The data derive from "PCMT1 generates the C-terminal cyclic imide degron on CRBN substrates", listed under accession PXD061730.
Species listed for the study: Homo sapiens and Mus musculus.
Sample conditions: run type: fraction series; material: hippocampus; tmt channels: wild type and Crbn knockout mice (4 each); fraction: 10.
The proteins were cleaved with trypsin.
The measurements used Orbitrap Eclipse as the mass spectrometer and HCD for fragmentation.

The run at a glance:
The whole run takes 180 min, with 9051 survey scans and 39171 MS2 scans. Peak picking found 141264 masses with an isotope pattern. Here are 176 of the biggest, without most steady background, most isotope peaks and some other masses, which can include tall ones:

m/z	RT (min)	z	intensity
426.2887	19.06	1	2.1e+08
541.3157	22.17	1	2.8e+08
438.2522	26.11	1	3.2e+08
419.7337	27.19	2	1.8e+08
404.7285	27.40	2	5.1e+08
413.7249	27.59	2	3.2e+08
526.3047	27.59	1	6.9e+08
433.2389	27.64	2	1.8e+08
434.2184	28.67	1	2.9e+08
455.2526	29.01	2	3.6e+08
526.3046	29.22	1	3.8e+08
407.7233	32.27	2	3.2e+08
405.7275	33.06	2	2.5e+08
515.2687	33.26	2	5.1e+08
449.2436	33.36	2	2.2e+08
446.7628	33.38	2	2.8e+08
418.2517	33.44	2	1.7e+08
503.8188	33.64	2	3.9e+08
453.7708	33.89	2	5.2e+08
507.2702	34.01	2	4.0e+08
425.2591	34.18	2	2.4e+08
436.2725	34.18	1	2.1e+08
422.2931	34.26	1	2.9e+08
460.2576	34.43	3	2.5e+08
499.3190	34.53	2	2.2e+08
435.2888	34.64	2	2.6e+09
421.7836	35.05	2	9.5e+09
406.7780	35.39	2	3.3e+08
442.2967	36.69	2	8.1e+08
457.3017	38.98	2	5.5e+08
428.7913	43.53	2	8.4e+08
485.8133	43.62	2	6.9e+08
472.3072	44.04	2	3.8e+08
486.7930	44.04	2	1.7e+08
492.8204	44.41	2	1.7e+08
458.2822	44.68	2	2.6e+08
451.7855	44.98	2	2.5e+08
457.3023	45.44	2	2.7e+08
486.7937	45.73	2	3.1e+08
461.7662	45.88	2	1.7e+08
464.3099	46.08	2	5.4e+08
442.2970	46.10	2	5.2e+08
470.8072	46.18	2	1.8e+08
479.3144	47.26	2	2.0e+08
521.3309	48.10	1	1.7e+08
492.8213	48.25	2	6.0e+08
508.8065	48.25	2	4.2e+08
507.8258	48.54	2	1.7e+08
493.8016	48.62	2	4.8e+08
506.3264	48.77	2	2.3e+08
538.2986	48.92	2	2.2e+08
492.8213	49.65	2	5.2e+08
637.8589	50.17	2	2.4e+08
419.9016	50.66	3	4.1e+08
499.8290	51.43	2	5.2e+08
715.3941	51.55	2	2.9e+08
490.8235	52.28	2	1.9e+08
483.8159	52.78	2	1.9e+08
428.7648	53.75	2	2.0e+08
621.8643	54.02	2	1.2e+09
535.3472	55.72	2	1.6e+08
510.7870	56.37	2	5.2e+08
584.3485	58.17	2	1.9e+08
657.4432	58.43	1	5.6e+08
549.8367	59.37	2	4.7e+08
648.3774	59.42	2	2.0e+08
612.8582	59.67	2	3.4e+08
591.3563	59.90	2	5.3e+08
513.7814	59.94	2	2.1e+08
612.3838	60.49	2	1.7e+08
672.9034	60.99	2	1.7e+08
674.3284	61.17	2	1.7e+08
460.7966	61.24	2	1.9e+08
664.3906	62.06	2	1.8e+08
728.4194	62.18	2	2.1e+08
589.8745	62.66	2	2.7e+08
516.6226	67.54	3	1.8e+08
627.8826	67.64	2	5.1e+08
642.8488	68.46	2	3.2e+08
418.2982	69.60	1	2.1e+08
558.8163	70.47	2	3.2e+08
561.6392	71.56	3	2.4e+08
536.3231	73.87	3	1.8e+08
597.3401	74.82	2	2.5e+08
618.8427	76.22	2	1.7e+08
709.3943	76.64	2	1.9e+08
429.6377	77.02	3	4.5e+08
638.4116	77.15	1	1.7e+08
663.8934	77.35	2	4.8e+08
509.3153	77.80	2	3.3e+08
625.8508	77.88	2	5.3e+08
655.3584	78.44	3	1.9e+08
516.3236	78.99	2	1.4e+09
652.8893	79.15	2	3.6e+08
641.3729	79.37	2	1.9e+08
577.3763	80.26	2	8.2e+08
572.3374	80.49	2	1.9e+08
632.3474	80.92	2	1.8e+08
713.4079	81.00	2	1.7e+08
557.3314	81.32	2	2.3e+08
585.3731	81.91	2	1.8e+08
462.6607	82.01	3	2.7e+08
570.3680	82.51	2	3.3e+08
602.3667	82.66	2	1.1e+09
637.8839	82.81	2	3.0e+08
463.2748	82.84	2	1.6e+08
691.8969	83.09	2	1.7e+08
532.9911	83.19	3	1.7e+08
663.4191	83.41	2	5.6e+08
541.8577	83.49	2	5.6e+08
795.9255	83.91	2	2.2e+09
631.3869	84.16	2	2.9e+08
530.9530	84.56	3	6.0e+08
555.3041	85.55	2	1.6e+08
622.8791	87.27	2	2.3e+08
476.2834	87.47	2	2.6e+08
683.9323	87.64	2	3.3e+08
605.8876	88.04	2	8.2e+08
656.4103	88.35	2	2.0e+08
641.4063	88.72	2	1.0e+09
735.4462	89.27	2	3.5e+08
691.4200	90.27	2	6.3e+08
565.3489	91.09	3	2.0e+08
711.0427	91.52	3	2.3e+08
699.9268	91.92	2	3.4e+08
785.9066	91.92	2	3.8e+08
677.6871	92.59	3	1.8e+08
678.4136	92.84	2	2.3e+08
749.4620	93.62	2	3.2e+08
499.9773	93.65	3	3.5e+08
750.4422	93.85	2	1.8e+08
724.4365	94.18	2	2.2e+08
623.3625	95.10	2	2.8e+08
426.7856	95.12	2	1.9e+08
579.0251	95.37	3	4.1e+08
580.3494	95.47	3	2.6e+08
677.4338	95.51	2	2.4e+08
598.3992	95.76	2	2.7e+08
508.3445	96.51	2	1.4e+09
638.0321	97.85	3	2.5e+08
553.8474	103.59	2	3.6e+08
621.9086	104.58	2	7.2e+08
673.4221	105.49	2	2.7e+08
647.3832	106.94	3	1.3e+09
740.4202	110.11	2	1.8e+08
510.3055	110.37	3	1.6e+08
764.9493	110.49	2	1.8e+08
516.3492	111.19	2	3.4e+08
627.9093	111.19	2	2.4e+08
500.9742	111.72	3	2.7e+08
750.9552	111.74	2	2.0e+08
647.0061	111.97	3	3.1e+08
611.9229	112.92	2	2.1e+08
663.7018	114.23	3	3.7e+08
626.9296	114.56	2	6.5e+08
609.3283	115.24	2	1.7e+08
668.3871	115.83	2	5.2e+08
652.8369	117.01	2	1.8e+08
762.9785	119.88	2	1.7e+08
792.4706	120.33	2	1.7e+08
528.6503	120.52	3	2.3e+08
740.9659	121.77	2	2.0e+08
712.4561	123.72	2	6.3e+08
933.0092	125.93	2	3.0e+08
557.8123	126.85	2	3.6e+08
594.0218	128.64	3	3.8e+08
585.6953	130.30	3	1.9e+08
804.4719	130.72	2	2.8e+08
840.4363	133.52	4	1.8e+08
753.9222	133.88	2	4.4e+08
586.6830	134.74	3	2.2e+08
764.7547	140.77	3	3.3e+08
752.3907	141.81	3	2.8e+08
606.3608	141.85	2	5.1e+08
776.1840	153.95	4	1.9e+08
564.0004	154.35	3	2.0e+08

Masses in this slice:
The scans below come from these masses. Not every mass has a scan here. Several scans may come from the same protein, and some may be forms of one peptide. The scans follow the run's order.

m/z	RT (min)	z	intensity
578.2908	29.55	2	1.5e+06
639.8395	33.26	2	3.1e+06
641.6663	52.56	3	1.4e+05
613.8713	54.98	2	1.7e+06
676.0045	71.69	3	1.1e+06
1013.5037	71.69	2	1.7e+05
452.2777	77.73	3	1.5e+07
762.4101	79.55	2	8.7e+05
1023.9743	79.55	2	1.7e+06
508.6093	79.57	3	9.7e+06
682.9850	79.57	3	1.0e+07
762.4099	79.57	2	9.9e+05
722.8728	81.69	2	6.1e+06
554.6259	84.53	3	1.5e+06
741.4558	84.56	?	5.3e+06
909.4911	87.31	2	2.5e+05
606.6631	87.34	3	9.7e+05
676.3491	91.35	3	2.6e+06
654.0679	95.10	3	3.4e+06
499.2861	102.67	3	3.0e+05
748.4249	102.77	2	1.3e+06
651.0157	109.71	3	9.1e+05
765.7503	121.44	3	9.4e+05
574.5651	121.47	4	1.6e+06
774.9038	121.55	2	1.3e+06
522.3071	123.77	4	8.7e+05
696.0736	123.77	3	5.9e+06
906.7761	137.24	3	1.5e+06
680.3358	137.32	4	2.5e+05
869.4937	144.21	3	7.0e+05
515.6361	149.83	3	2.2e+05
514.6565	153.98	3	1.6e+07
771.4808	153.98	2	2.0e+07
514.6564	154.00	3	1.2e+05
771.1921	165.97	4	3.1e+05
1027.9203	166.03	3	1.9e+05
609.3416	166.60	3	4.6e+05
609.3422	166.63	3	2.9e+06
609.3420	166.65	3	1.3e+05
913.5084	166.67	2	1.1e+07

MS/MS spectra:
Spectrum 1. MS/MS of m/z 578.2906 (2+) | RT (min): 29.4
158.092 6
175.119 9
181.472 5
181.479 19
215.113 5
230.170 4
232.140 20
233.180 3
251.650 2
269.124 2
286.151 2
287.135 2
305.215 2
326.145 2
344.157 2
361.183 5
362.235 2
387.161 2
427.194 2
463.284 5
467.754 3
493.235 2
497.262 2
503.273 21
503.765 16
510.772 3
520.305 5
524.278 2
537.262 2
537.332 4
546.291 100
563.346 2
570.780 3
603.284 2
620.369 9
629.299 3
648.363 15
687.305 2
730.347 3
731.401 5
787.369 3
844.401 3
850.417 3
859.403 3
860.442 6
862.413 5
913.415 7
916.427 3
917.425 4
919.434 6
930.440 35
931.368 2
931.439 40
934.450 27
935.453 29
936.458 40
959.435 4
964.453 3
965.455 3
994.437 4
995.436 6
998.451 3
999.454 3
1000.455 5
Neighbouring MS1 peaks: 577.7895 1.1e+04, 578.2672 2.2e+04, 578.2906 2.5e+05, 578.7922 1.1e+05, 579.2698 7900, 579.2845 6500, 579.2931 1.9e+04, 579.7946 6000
Ion assignments:
175.119,y1 +R
232.140,y2 +G
361.183,y3 +E
362.235,b1 +(tmtpro)-G
463.284,b2 +T
520.305,b3 +G
648.363,b4 +Q
158.092,y1-NH3
215.113,y2-NH3
344.157,y3-NH3
629.299,y6-CH4SO
730.347,y7-CH4SO
731.401,b5-CH4SO
860.442,b6-CH4SO
620.369,a4
546.291,precursor-CH4SO++
305.215,cleaved tag
Hits:
  (tmtpro)-GTGQM(ox)EGR - 90%

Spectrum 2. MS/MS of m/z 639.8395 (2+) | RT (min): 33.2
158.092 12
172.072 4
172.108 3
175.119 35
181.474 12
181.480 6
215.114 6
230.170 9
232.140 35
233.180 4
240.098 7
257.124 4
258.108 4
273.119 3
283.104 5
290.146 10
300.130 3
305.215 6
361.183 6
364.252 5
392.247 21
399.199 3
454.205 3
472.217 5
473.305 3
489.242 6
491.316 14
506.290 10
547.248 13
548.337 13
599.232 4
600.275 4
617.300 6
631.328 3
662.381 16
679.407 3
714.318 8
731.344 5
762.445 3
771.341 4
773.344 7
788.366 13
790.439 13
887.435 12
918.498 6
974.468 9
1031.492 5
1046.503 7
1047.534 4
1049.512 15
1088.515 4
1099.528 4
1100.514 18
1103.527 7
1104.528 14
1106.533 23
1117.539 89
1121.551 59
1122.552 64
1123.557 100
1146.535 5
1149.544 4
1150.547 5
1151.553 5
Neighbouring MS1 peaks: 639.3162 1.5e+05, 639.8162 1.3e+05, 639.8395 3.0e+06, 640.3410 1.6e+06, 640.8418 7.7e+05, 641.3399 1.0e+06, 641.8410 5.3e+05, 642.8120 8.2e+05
Ion assignments:
175.119,y1 +R
232.140,y2 +G
361.183,y3 +E
489.242,y4 +Q
617.300,y5 +Q
731.344,y6 +N
788.366,y7 +G
887.435,y8 +V
392.247,b1 +(tmtpro)-S
491.316,b2 +V
548.337,b3 +G
662.381,b4 +N
790.439,b5 +Q
918.498,b6 +Q
1047.534,b7 +E
158.092,y1-NH3
215.114,y2-NH3
472.217,y4-NH3
600.275,y5-NH3
714.318,y6-NH3
771.341,y7-NH3
473.305,b2-H2O
364.252,a1
762.445,a5
631.328,precursor-NH3++
300.130,internal GNQ
399.199,internal VGNQ
305.215,cleaved tag
Hits:
  (tmtpro)-SVGNQQEGR - 99%

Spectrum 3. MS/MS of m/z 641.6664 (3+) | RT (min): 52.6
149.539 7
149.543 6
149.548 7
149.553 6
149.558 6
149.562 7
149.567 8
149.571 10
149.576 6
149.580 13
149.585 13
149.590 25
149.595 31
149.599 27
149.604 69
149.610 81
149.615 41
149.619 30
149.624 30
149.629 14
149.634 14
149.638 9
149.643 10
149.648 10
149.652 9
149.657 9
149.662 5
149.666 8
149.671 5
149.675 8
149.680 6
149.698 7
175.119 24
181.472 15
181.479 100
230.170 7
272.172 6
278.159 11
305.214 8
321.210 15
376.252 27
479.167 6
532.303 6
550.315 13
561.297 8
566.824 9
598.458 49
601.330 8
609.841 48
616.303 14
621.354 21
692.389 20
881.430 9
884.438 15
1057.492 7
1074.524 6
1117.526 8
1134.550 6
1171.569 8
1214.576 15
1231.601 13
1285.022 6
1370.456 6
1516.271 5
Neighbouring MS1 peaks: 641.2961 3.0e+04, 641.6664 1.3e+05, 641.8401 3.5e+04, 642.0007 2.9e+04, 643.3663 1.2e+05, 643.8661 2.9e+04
Ion assignments:
175.119,y1 +R
1134.550,y11
1231.601,y12 +P
616.303,y12++
376.252,b1 +(tmtpro)-A
550.315,b3 +SS
621.354,b4 +A
692.389,b5 +A
1117.526,y11-NH3
1214.576,y12-NH3
532.303,b3-H2O
305.214,cleaved tag
Hits:
  (tmtpro)-ASSAAPSGSGEAESVRR - 90%

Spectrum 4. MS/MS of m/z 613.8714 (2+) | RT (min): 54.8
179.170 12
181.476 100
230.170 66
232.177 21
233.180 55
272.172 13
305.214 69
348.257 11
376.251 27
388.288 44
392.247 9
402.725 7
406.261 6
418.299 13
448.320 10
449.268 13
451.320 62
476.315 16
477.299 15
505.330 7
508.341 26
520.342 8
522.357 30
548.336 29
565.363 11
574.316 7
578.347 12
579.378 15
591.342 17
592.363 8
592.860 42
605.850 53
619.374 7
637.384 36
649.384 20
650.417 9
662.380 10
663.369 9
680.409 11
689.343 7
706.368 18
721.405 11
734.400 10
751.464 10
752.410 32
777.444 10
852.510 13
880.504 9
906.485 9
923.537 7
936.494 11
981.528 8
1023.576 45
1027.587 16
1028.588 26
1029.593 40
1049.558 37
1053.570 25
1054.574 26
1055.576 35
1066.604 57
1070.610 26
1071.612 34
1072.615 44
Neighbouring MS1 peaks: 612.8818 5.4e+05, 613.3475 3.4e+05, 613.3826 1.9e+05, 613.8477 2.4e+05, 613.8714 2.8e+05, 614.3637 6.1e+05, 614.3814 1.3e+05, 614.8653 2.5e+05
Ion assignments:
451.320,y1 +K(tmtpro)
508.341,y2 +G
565.363,y3 +G
449.268,b2 +(tmtpro)-GS
548.336,b3 +V
662.380,b4 +N
520.342,a3
305.214,cleaved tag
Hits:
  (tmtpro)-GSVNGGK(tmtpro) - 90%

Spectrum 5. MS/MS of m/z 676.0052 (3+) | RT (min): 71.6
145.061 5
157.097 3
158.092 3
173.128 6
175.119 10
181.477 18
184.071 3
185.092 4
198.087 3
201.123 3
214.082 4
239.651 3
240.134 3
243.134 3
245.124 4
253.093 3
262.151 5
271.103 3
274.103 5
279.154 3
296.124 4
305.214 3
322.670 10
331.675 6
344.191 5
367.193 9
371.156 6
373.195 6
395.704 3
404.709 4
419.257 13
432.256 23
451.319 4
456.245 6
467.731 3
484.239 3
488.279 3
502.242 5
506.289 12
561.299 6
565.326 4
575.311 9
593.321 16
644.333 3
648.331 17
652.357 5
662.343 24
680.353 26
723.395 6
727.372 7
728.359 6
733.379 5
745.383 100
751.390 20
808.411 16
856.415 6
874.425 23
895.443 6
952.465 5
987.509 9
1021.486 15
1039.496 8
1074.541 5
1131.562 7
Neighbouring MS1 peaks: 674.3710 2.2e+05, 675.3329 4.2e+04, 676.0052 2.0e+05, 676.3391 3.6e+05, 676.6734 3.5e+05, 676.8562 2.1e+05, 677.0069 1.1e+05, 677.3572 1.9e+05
Ion assignments:
175.119,y1 +R
262.151,y2 +S
432.256,y4 +GL
561.299,y5 +E
648.331,y6 +S
745.383,y7 +P
373.195,y7++
874.425,y8 +E
987.509,y9 +L
1074.541,y10 +S
1131.562,y11 +G
419.257,b1 +(tmtpro)-N
506.289,b2 +S
593.321,b3 +S
680.353,b4 +S
751.390,b5 +A
808.411,b6 +G
895.443,b7 +S
952.465,b8 +G
1039.496,b9 +S
158.092,y1-NH3
245.124,y2-NH3
727.372,y7-H2O
728.359,y7-NH3
856.415,y8-H2O
488.279,b2-H2O
575.311,b3-H2O
662.343,b4-H2O
733.379,b5-H2O
1021.486,b9-H2O
565.326,a3
652.357,a4
723.395,a5
145.061,internal GS
157.097,internal PS-CO
173.128,internal SL-CO
185.092,internal PS
201.123,internal SL
243.134,internal LE
274.103,internal SEG
371.156,internal PSEG
484.239,internal PSEGL
305.214,cleaved tag
Hits:
  (tmtpro)-NSSSAGSGSLEPSEGLSR - 99%

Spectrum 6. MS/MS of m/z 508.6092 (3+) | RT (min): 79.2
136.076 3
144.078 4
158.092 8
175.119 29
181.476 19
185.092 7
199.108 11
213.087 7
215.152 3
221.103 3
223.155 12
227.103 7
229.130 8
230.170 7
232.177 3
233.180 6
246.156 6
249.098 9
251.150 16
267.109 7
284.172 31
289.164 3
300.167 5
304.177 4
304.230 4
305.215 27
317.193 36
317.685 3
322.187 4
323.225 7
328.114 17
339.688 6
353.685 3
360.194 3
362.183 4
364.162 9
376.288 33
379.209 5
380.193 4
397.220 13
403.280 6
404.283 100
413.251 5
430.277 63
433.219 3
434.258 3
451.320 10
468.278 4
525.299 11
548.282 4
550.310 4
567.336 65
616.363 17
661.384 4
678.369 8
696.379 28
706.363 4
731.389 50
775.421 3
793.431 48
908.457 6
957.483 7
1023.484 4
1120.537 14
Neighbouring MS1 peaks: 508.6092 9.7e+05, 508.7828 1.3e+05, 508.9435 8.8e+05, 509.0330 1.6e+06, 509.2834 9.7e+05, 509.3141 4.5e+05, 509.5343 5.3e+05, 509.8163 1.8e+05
Ion assignments:
175.119,y1 +R
246.156,y2 +A
317.193,y3 +A
430.277,y4 +L
567.336,y5 +H
284.172,y5++
696.379,y6 +E
793.431,y7 +P
397.220,y7++
908.457,y8 +D
1023.484,y9 +D
1120.537,y10 +P
404.283,b1 +(tmtpro)-V
616.363,b3 +PD
731.389,b4 +D
957.483,b6 +PE
158.092,y1-NH3
229.130,y2-NH3
300.167,y3-NH3
413.251,y4-NH3
550.310,y5-NH3
678.369,y6-H2O
339.688,y6-H2O++
775.421,y7-H2O
376.288,a1
185.092,internal PD-CO
199.108,internal PE-CO
213.087,internal PD
223.155,internal HL-CO
227.103,internal PE
249.098,internal EH-H2O
251.150,internal HL
267.109,internal EH
322.187,internal HLA
328.114,internal PDD
362.183,internal EHL-H2O
364.162,internal PEH
380.193,internal EHL
548.282,internal PEHLA
305.215,cleaved tag
Hits:
  (tmtpro)-VPDDPEHLAAR - 99%

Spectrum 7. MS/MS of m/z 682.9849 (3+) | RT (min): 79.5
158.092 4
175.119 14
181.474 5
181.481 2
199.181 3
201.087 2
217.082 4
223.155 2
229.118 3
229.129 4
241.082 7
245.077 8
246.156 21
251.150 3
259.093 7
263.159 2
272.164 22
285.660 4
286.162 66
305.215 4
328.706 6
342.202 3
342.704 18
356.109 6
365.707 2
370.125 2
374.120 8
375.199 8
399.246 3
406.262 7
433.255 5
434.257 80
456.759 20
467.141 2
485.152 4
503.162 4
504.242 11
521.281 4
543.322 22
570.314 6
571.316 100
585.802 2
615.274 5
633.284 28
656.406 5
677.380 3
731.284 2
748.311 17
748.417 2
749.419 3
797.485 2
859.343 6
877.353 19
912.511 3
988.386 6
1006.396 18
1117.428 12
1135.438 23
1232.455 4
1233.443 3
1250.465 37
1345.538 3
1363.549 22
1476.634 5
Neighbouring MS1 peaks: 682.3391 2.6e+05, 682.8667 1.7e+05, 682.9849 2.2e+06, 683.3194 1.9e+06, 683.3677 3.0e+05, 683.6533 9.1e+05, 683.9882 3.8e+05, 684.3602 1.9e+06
Ion assignments:
175.119,y1 +R
246.156,y2 +A
375.199,y3 +E
504.242,y4 +E
633.284,y5 +E
748.311,y6 +D
877.353,y7 +E
1006.396,y8 +E
1135.438,y9 +E
1250.465,y10 +D
1363.549,y11 +L
1476.634,y12 +L
434.257,b1 +(tmtpro)-E
571.316,b2 +H
286.162,b2++
342.704,b3++ +L
797.485,b4 +L
399.246,b4++
912.511,b5 +D
456.759,b5++
521.281,b6++ +E
585.802,b7++ +E
158.092,y1-NH3
229.129,y2-NH3
615.274,y5-H2O
731.284,y6-NH3
859.343,y7-H2O
988.386,y8-H2O
1117.428,y9-H2O
1232.455,y10-H2O
1233.443,y10-NH3
1345.538,y11-H2O
406.262,a1
543.322,a2
656.406,a3
201.087,internal EA
217.082,internal DE-CO
223.155,internal HL-CO
229.118,internal LD
241.082,internal EE-H2O
245.077,internal DE
251.150,internal HL
259.093,internal EE
342.202,internal LLD
356.109,internal DEE-H2O
374.120,internal DEE
503.162,internal DEEE
305.215,cleaved tag
Hits:
  (tmtpro)-EHLLDEEEDEEEAR - 99%

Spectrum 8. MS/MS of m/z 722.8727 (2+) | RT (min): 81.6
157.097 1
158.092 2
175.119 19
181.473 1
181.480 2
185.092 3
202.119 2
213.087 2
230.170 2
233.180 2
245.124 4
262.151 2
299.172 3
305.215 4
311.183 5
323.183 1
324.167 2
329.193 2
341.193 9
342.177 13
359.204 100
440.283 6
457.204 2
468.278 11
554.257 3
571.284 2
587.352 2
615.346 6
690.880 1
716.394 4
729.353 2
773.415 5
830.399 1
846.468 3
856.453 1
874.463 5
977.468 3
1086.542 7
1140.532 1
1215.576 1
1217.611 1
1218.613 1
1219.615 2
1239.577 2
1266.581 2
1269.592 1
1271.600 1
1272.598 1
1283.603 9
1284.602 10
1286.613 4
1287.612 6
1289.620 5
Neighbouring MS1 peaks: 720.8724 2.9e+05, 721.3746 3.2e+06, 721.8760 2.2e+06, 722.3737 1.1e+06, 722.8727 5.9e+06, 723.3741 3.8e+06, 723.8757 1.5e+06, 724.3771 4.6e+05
Ion assignments:
175.119,y1 +R
262.151,y2 +S
359.204,y3 +P
571.284,y5 +PD
729.353,y7 +GT
830.399,y8 +T
977.468,y9 +F
468.278,b1 +(tmtpro)-Y
615.346,b2 +F
716.394,b3 +T
773.415,b4 +G
874.463,b5 +T
1086.542,b7 +PD
158.092,y1-NH3
245.124,y2-NH3
341.193,y3-H2O
342.177,y3-NH3
457.204,y4-NH3
554.257,y5-NH3
856.453,b5-H2O
440.283,a1
587.352,a2
846.468,a5
157.097,internal PS-CO
185.092,internal PS
213.087,internal PD
305.215,cleaved tag
Hits:
  (tmtpro)-YFTGTPDPSR - 99%

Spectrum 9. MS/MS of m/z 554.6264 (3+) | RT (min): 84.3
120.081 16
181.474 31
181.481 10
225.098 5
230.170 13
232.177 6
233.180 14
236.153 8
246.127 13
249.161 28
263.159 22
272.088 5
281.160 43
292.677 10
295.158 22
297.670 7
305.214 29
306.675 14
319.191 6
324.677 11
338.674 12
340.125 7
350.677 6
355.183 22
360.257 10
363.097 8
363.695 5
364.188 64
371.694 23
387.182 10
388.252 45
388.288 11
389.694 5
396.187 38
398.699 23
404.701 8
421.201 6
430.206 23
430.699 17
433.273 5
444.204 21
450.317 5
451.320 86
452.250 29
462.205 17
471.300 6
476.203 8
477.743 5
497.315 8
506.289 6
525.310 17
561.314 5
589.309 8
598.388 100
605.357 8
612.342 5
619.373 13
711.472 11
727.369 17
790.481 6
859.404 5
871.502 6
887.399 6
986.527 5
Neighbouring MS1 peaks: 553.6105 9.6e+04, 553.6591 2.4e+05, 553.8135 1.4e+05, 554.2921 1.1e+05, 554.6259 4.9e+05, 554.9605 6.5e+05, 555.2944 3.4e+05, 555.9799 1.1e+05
Ion assignments:
451.320,y1 +K(tmtpro)
598.388,y2 +F
711.472,y3 +I
871.502,y4 +C(cam)
986.527,y5 +D
452.250,b1 +(tmtpro)-M(ox)
589.309,b2 +H
295.158,b2++
338.674,b3++ +S
396.187,b4++ +D
476.203,b5++ +C(cam)
525.310,b2-CH4SO
612.342,b3-CH4SO
727.369,b4-CH4SO
387.182,b4-H2O++
887.399,b5-CH4SO
561.314,a2
340.125,internal HSD
363.097,internal SDC(cam)
120.081,immonium F
305.214,cleaved tag
Hits:
  (tmtpro)-M(ox)HSDC(cam)IFK(tmtpro) - 99%

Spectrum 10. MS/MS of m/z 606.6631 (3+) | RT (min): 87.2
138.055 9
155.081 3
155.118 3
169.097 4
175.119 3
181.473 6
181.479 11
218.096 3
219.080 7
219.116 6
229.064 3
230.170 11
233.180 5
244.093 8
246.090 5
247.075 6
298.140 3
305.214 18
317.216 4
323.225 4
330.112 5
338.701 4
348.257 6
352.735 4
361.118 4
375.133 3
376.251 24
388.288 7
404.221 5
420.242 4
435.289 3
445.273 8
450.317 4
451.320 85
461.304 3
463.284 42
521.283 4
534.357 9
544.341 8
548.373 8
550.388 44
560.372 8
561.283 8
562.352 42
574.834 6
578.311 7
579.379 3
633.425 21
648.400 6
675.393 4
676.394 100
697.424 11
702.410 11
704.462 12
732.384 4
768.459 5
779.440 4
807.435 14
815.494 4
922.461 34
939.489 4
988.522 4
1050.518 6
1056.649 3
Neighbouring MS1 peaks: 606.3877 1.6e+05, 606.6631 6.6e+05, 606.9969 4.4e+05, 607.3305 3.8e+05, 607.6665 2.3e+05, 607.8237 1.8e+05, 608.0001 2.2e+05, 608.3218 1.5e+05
Ion assignments:
451.320,y1 +K(tmtpro)
550.388,y2 +V
697.424,y3 +M(ox)
768.459,y4 +A
376.251,b1 +(tmtpro)-A
463.284,b2 +S
562.352,b3 +V
676.394,b4 +N
807.435,b5 +M
922.461,b6 +D
1050.518,b7 +Q
633.425,y3-CH4SO
704.462,y4-CH4SO
445.273,b2-H2O
544.341,b3-H2O
348.257,a1
435.289,a2
534.357,a3
648.400,a4
779.440,a5
218.096,internal NM-CO
219.080,internal AM(ox)
244.093,internal DQ
246.090,internal NM
247.075,internal MD
361.118,internal NMD
375.133,internal MDQ
305.214,cleaved tag
Hits:
  (tmtpro)-ASVNMDQAM(ox)VK(tmtpro) - 99%

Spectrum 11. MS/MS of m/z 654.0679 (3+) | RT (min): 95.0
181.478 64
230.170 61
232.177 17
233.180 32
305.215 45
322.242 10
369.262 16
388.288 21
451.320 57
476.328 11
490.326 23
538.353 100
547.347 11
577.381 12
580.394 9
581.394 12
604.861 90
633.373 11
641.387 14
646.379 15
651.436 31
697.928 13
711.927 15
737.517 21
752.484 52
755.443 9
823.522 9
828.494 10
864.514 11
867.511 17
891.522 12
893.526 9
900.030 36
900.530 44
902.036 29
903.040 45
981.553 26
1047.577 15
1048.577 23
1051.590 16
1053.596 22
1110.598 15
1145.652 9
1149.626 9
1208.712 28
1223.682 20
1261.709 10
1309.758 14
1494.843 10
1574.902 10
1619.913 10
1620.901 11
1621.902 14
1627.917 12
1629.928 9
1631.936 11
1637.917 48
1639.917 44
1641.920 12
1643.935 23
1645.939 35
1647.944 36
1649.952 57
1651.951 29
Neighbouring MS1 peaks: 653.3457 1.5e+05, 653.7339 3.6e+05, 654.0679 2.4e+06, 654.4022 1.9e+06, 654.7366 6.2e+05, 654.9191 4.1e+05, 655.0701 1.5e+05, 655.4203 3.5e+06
Ion assignments:
451.320,y1 +K(tmtpro)
538.353,y2 +S
651.436,y3 +I
752.484,y4 +T
867.511,y5 +D
981.553,y6 +N
1110.598,y7 +E
1223.682,y8 +L
737.517,b1 +(tmtpro)-K(tmtpro)
369.262,b1++
490.326,b3++ +LE
547.347,b4++ +N
1208.712,b5 +D
604.861,b5++
1309.758,b6 +T
711.927,b7++ +I
755.443,b8++ +S
646.379,b6-H2O++
305.215,cleaved tag
Hits:
  (tmtpro)-K(tmtpro)LENDTISK(tmtpro) - 99%

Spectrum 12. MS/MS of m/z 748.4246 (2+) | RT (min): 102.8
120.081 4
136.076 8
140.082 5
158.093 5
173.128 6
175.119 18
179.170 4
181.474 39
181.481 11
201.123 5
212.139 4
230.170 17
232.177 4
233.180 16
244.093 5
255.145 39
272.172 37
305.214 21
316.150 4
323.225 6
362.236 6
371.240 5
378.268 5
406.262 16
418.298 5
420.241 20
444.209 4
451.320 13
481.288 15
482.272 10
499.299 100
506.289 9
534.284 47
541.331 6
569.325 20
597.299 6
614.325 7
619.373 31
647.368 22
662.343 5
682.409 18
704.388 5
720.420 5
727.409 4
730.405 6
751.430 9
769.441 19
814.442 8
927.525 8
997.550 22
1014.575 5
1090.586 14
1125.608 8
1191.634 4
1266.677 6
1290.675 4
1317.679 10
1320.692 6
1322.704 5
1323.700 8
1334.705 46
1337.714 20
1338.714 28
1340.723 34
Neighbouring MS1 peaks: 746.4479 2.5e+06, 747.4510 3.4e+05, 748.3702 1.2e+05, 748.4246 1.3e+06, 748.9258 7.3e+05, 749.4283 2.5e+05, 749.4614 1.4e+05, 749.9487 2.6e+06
Ion assignments:
175.119,y1 +R
272.172,y2 +P
371.240,y3 +V
499.299,y4 +Q
614.325,y5 +D
727.409,y6 +I
814.442,y7 +S
927.525,y8 +I
1090.586,y9 +Y
406.262,b1 +(tmtpro)-T
569.325,b2 +Y
682.409,b3 +I
769.441,b4 +S
997.550,b6 +ID
1125.608,b7 +Q
158.093,y1-NH3
255.145,y2-NH3
481.288,y4-H2O
482.272,y4-NH3
597.299,y5-NH3
751.430,b4-H2O
378.268,a1
541.331,a2
173.128,internal IS-CO
201.123,internal IS
244.093,internal DQ
316.150,internal SID
444.209,internal SIDQ
136.076,immonium Y
305.214,cleaved tag
Hits:
  (tmtpro)-TYISIDQVPR - 99%

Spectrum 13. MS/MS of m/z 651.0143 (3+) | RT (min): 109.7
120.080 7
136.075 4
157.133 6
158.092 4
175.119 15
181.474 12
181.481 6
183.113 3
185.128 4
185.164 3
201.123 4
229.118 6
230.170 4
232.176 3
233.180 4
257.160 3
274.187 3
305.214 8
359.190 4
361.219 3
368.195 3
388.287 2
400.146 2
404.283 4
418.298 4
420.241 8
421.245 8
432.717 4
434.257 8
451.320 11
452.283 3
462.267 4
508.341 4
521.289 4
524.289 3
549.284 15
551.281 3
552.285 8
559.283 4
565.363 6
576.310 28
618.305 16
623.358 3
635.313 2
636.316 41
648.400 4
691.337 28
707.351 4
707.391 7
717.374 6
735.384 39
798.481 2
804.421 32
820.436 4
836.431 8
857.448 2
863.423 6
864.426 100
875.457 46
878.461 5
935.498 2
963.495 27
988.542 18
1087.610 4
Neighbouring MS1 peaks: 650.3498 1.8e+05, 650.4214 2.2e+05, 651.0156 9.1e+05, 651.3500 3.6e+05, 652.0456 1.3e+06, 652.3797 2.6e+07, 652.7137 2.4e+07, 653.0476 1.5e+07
Ion assignments:
175.119,y1 +R
274.187,y2 +V
361.219,y3 +S
462.267,y4 +T
576.310,y5 +N
691.337,y6 +D
804.421,y7 +I
875.457,y8 +A
988.542,y9 +L
1087.610,y10 +V
434.257,b1 +(tmtpro)-E
549.284,b2 +D
636.316,b3 +S
735.384,b4 +V
864.426,b5 +E
963.495,b6 +V
158.092,y1-NH3
257.160,y2-NH3
559.283,y5-NH3
857.448,y8-H2O
618.305,b3-H2O
717.374,b4-H2O
521.289,a2
707.391,a4
836.431,a5
935.498,a6
157.133,internal LA-CO
185.128,internal LA
201.123,internal VE-CO
229.118,internal VE
305.214,cleaved tag
Hits:
  (tmtpro)-EDSVEVLAIDNTSVR - 99%

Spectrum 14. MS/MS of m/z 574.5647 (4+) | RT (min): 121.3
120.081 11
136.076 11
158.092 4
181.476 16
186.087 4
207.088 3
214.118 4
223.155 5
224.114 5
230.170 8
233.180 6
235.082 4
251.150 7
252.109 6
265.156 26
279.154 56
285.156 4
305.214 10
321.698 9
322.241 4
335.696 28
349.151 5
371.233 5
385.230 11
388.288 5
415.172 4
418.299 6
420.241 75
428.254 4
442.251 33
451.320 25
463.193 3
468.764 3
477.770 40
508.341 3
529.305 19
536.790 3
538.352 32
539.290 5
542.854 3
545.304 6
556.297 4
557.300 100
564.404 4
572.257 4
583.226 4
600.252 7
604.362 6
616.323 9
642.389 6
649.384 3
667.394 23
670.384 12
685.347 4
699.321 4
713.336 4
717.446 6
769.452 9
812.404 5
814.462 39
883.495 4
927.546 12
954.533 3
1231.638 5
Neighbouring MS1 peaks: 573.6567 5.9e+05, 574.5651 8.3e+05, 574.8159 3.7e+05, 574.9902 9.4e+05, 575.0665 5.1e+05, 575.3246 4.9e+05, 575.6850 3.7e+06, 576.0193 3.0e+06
Ion assignments:
451.320,y1 +K(tmtpro)
538.352,y2 +S
667.394,y3 +E
814.462,y4 +F
927.546,y5 +L
420.241,b1 +(tmtpro)-D
557.300,b2 +H
279.154,b2++
670.384,b3 +L
335.696,b3++
769.452,b4 +V
385.230,b4++
883.495,b5 +N
442.251,b5++
954.533,b6 +A
477.770,b6++
1231.638,b8 +YN
616.323,b8++
649.384,y3-H2O
539.290,b2-H2O
468.764,b6-H2O++
529.305,a2
642.389,a3
158.092,internal NA-CO
186.087,internal NA
214.118,internal VN
223.155,internal HL-CO
224.114,internal NH-CO
251.150,internal HL
252.109,internal NH
285.156,internal VNA
349.151,internal NAY
415.172,internal YNH
463.193,internal NAYN
120.081,immonium F
136.076,immonium Y
305.214,cleaved tag
Hits:
  (tmtpro)-DHLVNAYNHLFESK(tmtpro) - 99%

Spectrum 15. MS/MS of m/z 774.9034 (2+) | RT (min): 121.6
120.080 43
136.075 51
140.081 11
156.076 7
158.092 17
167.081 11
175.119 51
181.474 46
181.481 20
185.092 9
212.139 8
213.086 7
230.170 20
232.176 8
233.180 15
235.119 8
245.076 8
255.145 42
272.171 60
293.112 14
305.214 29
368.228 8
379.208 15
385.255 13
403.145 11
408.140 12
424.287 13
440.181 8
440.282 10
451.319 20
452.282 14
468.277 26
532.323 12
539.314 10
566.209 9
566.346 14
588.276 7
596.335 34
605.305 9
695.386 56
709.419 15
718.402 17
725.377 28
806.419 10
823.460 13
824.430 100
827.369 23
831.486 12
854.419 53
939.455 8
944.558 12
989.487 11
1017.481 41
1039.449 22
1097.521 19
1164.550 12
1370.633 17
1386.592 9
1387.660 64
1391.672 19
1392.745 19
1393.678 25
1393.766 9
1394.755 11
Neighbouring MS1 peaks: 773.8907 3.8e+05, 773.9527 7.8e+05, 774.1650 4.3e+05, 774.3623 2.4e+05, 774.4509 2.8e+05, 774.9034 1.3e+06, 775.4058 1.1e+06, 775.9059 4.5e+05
Ion assignments:
175.119,y1 +R
272.171,y2 +P
385.255,y3 +I
532.323,y4 +F
695.386,y5 +Y
824.430,y6 +E
939.455,y7 +D
1097.521,y9 +SA
452.282,b1 +(tmtpro)-F
539.314,b2 +S
725.377,b4 +AD
854.419,b5 +E
1017.481,b6 +Y
1164.550,b7 +F
158.092,y1-NH3
255.145,y2-NH3
368.228,y3-NH3
806.419,y6-H2O
424.287,a1
989.487,a6
245.076,internal DE
293.112,internal EY
403.145,internal SADE
408.140,internal DEY
440.181,internal EYF
120.080,immonium F
136.075,immonium Y
305.214,cleaved tag
Hits:
  (tmtpro)-FSADEYFIPR - 99%

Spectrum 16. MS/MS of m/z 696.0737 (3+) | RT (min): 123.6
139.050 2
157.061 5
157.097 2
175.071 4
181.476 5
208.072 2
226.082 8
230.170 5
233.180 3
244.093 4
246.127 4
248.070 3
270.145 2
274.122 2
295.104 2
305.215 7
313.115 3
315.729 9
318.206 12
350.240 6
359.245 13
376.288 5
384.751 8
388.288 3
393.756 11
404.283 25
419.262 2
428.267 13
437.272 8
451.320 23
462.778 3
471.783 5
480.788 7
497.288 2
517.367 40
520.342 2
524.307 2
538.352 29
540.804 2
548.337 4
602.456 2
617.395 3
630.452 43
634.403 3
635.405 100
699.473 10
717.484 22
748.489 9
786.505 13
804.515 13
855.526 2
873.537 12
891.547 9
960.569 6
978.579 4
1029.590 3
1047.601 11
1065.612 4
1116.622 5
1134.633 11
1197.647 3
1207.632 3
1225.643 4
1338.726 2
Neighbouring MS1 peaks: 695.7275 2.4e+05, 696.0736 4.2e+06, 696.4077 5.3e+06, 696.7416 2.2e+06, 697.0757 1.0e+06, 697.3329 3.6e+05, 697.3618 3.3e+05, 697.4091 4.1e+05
Ion assignments:
451.320,y1 +K(tmtpro)
538.352,y2 +S
635.405,y3 +P
318.206,y3++
748.489,y4 +L
404.283,b1 +(tmtpro)-V
517.367,b2 +I
630.452,b3 +L
717.484,b4 +S
804.515,b5 +S
891.547,b6 +S
978.579,b7 +S
1065.612,b8 +S
1225.643,b9 +C(cam)
1338.726,b10 +L
520.342,y2-H2O
617.395,y3-H2O
699.473,b4-H2O
786.505,b5-H2O
873.537,b6-H2O
960.569,b7-H2O
1047.601,b8-H2O
1207.632,b9-H2O
376.288,a1
602.456,a3
1197.647,a9
157.061,internal SS-H2O
175.071,internal SS
246.127,internal C(cam)L-CO
248.070,internal SC(cam)
274.122,internal C(cam)L
305.215,cleaved tag
Hits:
  (tmtpro)-VILSSSSSC(cam)LLPSK(tmtpro) - 99%

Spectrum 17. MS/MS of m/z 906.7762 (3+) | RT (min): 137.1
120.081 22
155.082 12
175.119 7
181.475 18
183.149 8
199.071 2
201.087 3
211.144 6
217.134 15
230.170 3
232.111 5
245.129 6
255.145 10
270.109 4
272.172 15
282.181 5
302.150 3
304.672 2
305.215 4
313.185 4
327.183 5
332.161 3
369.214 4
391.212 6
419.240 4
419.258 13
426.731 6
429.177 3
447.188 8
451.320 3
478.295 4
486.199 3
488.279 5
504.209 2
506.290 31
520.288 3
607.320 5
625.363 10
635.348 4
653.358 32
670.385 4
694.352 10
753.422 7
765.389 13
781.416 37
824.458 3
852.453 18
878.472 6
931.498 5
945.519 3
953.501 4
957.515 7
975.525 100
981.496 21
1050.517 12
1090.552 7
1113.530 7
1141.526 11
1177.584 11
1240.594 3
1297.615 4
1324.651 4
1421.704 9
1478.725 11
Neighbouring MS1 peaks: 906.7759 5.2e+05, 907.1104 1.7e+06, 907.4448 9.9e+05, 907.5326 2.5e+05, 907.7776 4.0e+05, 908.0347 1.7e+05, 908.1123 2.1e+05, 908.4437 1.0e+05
Ion assignments:
175.119,y1 +R
272.172,y2 +P
419.240,y3 +F
520.288,y4 +T
607.320,y5 +S
694.352,y6 +S
765.389,y7 +A
878.472,y8 +L
975.525,y9 +P
1090.552,y10 +D
1177.584,y11 +S
1324.651,y12 +F
1421.704,y13 +P
1478.725,y14 +G
419.258,b1 +(tmtpro)-N
506.290,b2 +S
653.358,b3 +F
781.416,b4 +Q
852.453,b5 +A
981.496,b6 +E
1141.526,b7 +C(cam)
1240.594,b8 +V
1297.615,b9 +G
255.145,y2-NH3
957.515,y9-H2O
488.279,b2-H2O
635.348,b3-H2O
478.295,a2
625.363,a3
753.422,a4
824.458,a5
953.501,a6
1113.530,a7
155.082,internal GP
183.149,internal PL-CO
201.087,internal AE
211.144,internal PL
217.134,internal PF-CO
245.129,internal PF
282.181,internal PLA
302.150,internal GPF
332.161,internal PFS
369.214,internal PLAS
447.188,internal PFSD
120.081,immonium F
305.215,cleaved tag
Hits:
  (tmtpro)-NSFQAEC(cam)VGPFSDPLASSTFPR - 99%

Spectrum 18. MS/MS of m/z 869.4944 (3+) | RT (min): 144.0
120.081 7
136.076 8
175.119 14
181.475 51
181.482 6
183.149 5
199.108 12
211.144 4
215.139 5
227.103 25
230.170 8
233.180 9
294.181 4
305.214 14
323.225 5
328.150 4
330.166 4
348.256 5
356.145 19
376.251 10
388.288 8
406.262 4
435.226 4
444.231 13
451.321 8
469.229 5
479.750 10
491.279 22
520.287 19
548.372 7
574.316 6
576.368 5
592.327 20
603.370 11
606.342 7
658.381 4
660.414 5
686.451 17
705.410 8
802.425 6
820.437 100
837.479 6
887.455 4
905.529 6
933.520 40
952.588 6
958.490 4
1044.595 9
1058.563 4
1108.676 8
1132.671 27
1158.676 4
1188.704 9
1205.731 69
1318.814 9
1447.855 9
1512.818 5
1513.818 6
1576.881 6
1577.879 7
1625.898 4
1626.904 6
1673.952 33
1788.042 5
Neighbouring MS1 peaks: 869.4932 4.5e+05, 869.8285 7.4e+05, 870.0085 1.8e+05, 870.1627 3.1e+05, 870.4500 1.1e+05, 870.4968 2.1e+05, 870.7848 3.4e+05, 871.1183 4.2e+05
Ion assignments:
175.119,y1 +R
520.287,y4 +PFT
952.588,y5 +K(tmtpro)
1108.676,y7 +GV
1205.731,y8 +P
603.370,y8++
1318.814,y9 +L
1447.855,y10 +E
1673.952,y12 +PE
837.479,y12++
376.251,b1 +(tmtpro)-A
491.279,b2 +D
592.327,b3 +T
705.410,b4 +L
820.437,b5 +D
933.520,b6 +L
1188.704,y8-NH3
574.316,b3-H2O
802.425,b5-H2O
348.256,a1
905.529,a6
183.149,internal LP-CO
199.108,internal PE-CO
211.144,internal LP
215.139,internal TL
227.103,internal PE
330.166,internal DTL
356.145,internal PEE
469.229,internal LPEE
686.451,internal PGVK(tmtpro)
120.081,immonium F
305.214,cleaved tag
Hits:
  (tmtpro)-ADTLDLPEELPGVK(tmtpro)PFTR - 99%

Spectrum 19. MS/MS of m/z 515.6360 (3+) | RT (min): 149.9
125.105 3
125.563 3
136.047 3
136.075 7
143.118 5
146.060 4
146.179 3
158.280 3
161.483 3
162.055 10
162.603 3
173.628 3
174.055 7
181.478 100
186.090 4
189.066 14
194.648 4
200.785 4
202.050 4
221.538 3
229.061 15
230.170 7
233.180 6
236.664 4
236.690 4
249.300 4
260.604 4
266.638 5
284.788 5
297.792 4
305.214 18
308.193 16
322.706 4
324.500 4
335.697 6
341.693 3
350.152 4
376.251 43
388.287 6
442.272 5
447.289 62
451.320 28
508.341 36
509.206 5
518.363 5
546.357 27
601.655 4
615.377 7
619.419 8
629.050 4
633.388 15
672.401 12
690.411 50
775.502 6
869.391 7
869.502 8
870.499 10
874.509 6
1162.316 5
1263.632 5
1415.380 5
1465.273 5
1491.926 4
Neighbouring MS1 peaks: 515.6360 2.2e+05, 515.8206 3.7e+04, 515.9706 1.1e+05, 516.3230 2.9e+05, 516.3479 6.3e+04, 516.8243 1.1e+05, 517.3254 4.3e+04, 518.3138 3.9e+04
Ion assignments: no ion series assigned
Hits: none found

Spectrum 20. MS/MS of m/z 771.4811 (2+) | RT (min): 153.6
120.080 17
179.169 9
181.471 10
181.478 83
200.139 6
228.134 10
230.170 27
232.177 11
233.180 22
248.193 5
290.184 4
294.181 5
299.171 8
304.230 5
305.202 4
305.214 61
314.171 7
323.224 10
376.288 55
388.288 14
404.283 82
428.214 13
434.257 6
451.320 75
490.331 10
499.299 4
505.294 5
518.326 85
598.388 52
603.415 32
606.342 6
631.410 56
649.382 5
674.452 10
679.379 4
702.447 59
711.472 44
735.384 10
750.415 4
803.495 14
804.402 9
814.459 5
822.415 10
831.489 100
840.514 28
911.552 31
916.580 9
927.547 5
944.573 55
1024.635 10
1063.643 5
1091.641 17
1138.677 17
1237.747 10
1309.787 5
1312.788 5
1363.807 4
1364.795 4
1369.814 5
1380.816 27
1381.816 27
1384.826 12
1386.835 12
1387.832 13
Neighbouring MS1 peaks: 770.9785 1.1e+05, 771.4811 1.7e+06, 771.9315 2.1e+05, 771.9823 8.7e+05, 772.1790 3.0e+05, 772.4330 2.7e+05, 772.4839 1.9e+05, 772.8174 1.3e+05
Ion assignments:
451.320,y1 +K(tmtpro)
598.388,y2 +F
711.472,y3 +L
840.514,y4 +E
911.552,y5 +A
1024.635,y6 +L
1138.677,y7 +N
404.283,b1 +(tmtpro)-V
518.326,b2 +N
631.410,b3 +L
702.447,b4 +A
831.489,b5 +E
944.573,b6 +L
1091.641,b7 +F
814.459,b5-NH3
927.547,b6-NH3
376.288,a1
490.331,a2
603.415,a3
674.452,a4
803.495,a5
916.580,a6
1063.643,a7
200.139,internal NL-CO
228.134,internal NL
299.171,internal NLA
314.171,internal LAE
428.214,internal NLAE
120.080,immonium F
305.214,cleaved tag
Hits:
  (tmtpro)-VNLAELFK(tmtpro) - 99%

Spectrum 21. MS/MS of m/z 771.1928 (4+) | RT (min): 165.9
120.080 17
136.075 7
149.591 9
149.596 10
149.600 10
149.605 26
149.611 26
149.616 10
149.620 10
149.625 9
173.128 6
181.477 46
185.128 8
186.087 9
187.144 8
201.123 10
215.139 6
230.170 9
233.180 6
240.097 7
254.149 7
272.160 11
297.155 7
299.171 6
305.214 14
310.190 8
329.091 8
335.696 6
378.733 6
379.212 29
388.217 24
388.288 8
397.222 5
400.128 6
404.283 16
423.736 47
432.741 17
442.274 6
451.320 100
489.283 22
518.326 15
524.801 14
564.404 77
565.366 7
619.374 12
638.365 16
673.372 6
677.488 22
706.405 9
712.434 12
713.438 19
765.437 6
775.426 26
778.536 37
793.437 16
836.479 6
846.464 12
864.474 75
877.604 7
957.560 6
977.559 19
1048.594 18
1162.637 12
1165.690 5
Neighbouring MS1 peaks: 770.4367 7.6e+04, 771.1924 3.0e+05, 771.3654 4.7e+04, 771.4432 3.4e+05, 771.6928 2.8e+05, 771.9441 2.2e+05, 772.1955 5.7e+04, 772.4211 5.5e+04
Ion assignments:
451.320,y1 +K(tmtpro)
564.404,y2 +L
677.488,y3 +L
778.536,y4 +T
877.604,y5 +V
1165.690,y8 +GC(cam)A
404.283,b1 +(tmtpro)-V
518.326,b2 +N
619.374,b3 +T
706.405,b4 +S
793.437,b5 +S
864.474,b6 +A
977.559,b7 +L
1048.594,b8 +A
1162.637,b9 +N
775.426,b5-H2O
846.464,b6-H2O
836.479,a6
173.128,internal IS-CO
185.128,internal AL
186.087,internal AN
187.144,internal TL-CO
201.123,internal IS
215.139,internal TL
254.149,internal SAL-H2O
272.160,internal SAL
299.171,internal LAN
305.214,cleaved tag
Hits:
  (tmtpro)-VNTSSALANISLALEQGC(cam)AVTLLK(tmtpro) - 99%

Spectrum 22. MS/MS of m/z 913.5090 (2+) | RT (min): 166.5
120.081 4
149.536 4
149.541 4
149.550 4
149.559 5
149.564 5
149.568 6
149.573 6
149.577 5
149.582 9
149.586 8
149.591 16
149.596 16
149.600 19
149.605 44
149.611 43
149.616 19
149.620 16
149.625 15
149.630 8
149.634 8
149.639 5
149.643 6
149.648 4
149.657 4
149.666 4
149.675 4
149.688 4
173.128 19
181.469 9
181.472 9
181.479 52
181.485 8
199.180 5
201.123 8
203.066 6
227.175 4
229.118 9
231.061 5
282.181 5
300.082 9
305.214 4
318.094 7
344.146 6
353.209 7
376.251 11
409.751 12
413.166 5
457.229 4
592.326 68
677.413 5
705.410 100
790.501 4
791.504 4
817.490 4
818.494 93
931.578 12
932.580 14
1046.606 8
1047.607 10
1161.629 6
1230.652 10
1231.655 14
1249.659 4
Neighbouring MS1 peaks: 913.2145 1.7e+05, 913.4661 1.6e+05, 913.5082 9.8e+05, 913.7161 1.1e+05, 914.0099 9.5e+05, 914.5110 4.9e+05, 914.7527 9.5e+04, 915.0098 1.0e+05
Ion assignments:
376.251,b1 +(tmtpro)-A
592.326,b3 +TD
705.410,b4 +L
818.494,b5 +L
931.578,b6 +L
1046.606,b7 +D
1161.629,b8 +D
1230.652,b9-H2O
677.413,a4
790.501,a5
300.082,internal DDS-H2O
318.094,internal DDS
344.146,internal LDD
457.229,internal LLDD
120.081,immonium F
305.214,cleaved tag
932.580,b6 13C
1047.607,b7 13C
1231.655,b9-H2O 13C
Hits:
  (tmtpro)-ATDLLLDDSLVSLF - 99%

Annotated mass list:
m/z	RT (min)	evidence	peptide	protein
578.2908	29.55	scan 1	(tmtpro)-GTGQM(ox)EGR	G3bp2
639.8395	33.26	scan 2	(tmtpro)-SVGNQQEGR	Wdr7
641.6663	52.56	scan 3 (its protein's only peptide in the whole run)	(tmtpro)-ASSAAPSGSGEAESVRR	Pank2 (rests on one peptide)
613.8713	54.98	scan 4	(tmtpro)-GSVNGGK(tmtpro)	Dlgap1
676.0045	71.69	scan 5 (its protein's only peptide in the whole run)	(tmtpro)-NSSSAGSGSLEPSEGLSR	Dcaf11 (rests on one peptide)
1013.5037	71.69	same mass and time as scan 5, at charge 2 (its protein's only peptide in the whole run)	(tmtpro)-NSSSAGSGSLEPSEGLSR	Dcaf11 (rests on one peptide)
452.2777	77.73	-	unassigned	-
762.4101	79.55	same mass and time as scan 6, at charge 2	(tmtpro)-VPDDPEHLAAR	Cryl1
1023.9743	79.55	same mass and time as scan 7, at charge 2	(tmtpro)-EHLLDEEEDEEEAR	Wdr7
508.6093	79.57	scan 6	(tmtpro)-VPDDPEHLAAR	Cryl1
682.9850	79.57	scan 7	(tmtpro)-EHLLDEEEDEEEAR	Wdr7
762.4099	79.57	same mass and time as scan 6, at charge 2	(tmtpro)-VPDDPEHLAAR	Cryl1
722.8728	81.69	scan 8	(tmtpro)-YFTGTPDPSR	Scrn1
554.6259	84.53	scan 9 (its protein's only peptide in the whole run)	(tmtpro)-M(ox)HSDC(cam)IFK(tmtpro)	Adcyap1r1 (rests on one peptide)
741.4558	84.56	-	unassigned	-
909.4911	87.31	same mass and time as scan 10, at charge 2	(tmtpro)-ASVNMDQAM(ox)VK(tmtpro)	Dlgap1
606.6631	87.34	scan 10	(tmtpro)-ASVNMDQAM(ox)VK(tmtpro)	Dlgap1
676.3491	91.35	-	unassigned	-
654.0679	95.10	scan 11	(tmtpro)-K(tmtpro)LENDTISK(tmtpro)	Ccdc6
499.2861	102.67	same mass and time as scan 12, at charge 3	(tmtpro)-TYISIDQVPR	Scrn1
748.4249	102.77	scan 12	(tmtpro)-TYISIDQVPR	Scrn1
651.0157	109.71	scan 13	(tmtpro)-EDSVEVLAIDNTSVR	Mmut
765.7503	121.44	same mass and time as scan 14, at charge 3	(tmtpro)-DHLVNAYNHLFESK(tmtpro)	Fkbp3
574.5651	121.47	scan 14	(tmtpro)-DHLVNAYNHLFESK(tmtpro)	Fkbp3
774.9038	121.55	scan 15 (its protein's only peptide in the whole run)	(tmtpro)-FSADEYFIPR	Zbtb8os (rests on one peptide)
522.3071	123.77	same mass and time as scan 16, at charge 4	(tmtpro)-VILSSSSSC(cam)LLPSK(tmtpro)	Cryl1
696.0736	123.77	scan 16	(tmtpro)-VILSSSSSC(cam)LLPSK(tmtpro)	Cryl1
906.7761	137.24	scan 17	(tmtpro)-NSFQAEC(cam)VGPFSDPLASSTFPR	Dlgap1
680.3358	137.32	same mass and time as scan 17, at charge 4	(tmtpro)-NSFQAEC(cam)VGPFSDPLASSTFPR	Dlgap1
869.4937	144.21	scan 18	(tmtpro)-ADTLDLPEELPGVK(tmtpro)PFTR	Mmut
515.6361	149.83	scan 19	unassigned	-
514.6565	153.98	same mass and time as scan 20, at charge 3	(tmtpro)-VNLAELFK(tmtpro)	Prdx5
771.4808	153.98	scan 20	(tmtpro)-VNLAELFK(tmtpro)	Prdx5
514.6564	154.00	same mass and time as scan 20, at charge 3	(tmtpro)-VNLAELFK(tmtpro)	Prdx5
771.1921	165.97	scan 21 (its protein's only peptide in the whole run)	(tmtpro)-VNTSSALANISLALEQGC(cam)AVTLLK(tmtpro)	Iqgap1 (rests on one peptide)
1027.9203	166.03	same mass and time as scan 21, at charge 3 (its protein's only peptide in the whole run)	(tmtpro)-VNTSSALANISLALEQGC(cam)AVTLLK(tmtpro)	Iqgap1 (rests on one peptide)
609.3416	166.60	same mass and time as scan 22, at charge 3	(tmtpro)-ATDLLLDDSLVSLF	Prdx5
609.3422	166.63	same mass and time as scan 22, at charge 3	(tmtpro)-ATDLLLDDSLVSLF	Prdx5
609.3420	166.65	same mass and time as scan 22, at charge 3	(tmtpro)-ATDLLLDDSLVSLF	Prdx5
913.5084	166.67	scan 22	(tmtpro)-ATDLLLDDSLVSLF	Prdx5

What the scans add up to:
- Scans 2 and 7: 2 peptides of WD repeat-containing protein 7 (Wdr7, Q920I9). These scans cover residues 120-128 and 756-769 of its 1489 residues.
- Scans 4, 10 and 17: 3 peptides of Disks large-associated protein 1 (Dlgap1, Q9D415). These scans cover residues 51-72, 161-167 and 301-311 of its 992 residues.
- Scans 6 and 16: 2 peptides of Lambda-crystallin homolog (Cryl1, Q99KP3). These scans cover residues 117-130 and 288-298 of its 319 residues.
- Scans 8 and 12: 2 peptides of Secernin-1 (Scrn1, Q9CZC8). These scans cover residues 55-64 and 293-302 of its 414 residues.
- Scans 13 and 18: 2 peptides of Methylmalonyl-CoA mutase, mitochondrial (Mmut, P16332). These scans cover residues 74-91 and 495-509 of its 748 residues.
- Scans 20 and 22: 2 peptides of Peroxiredoxin-5, mitochondrial (Prdx5, P99029). These scans cover residues 72-79 and 156-169 of its 210 residues.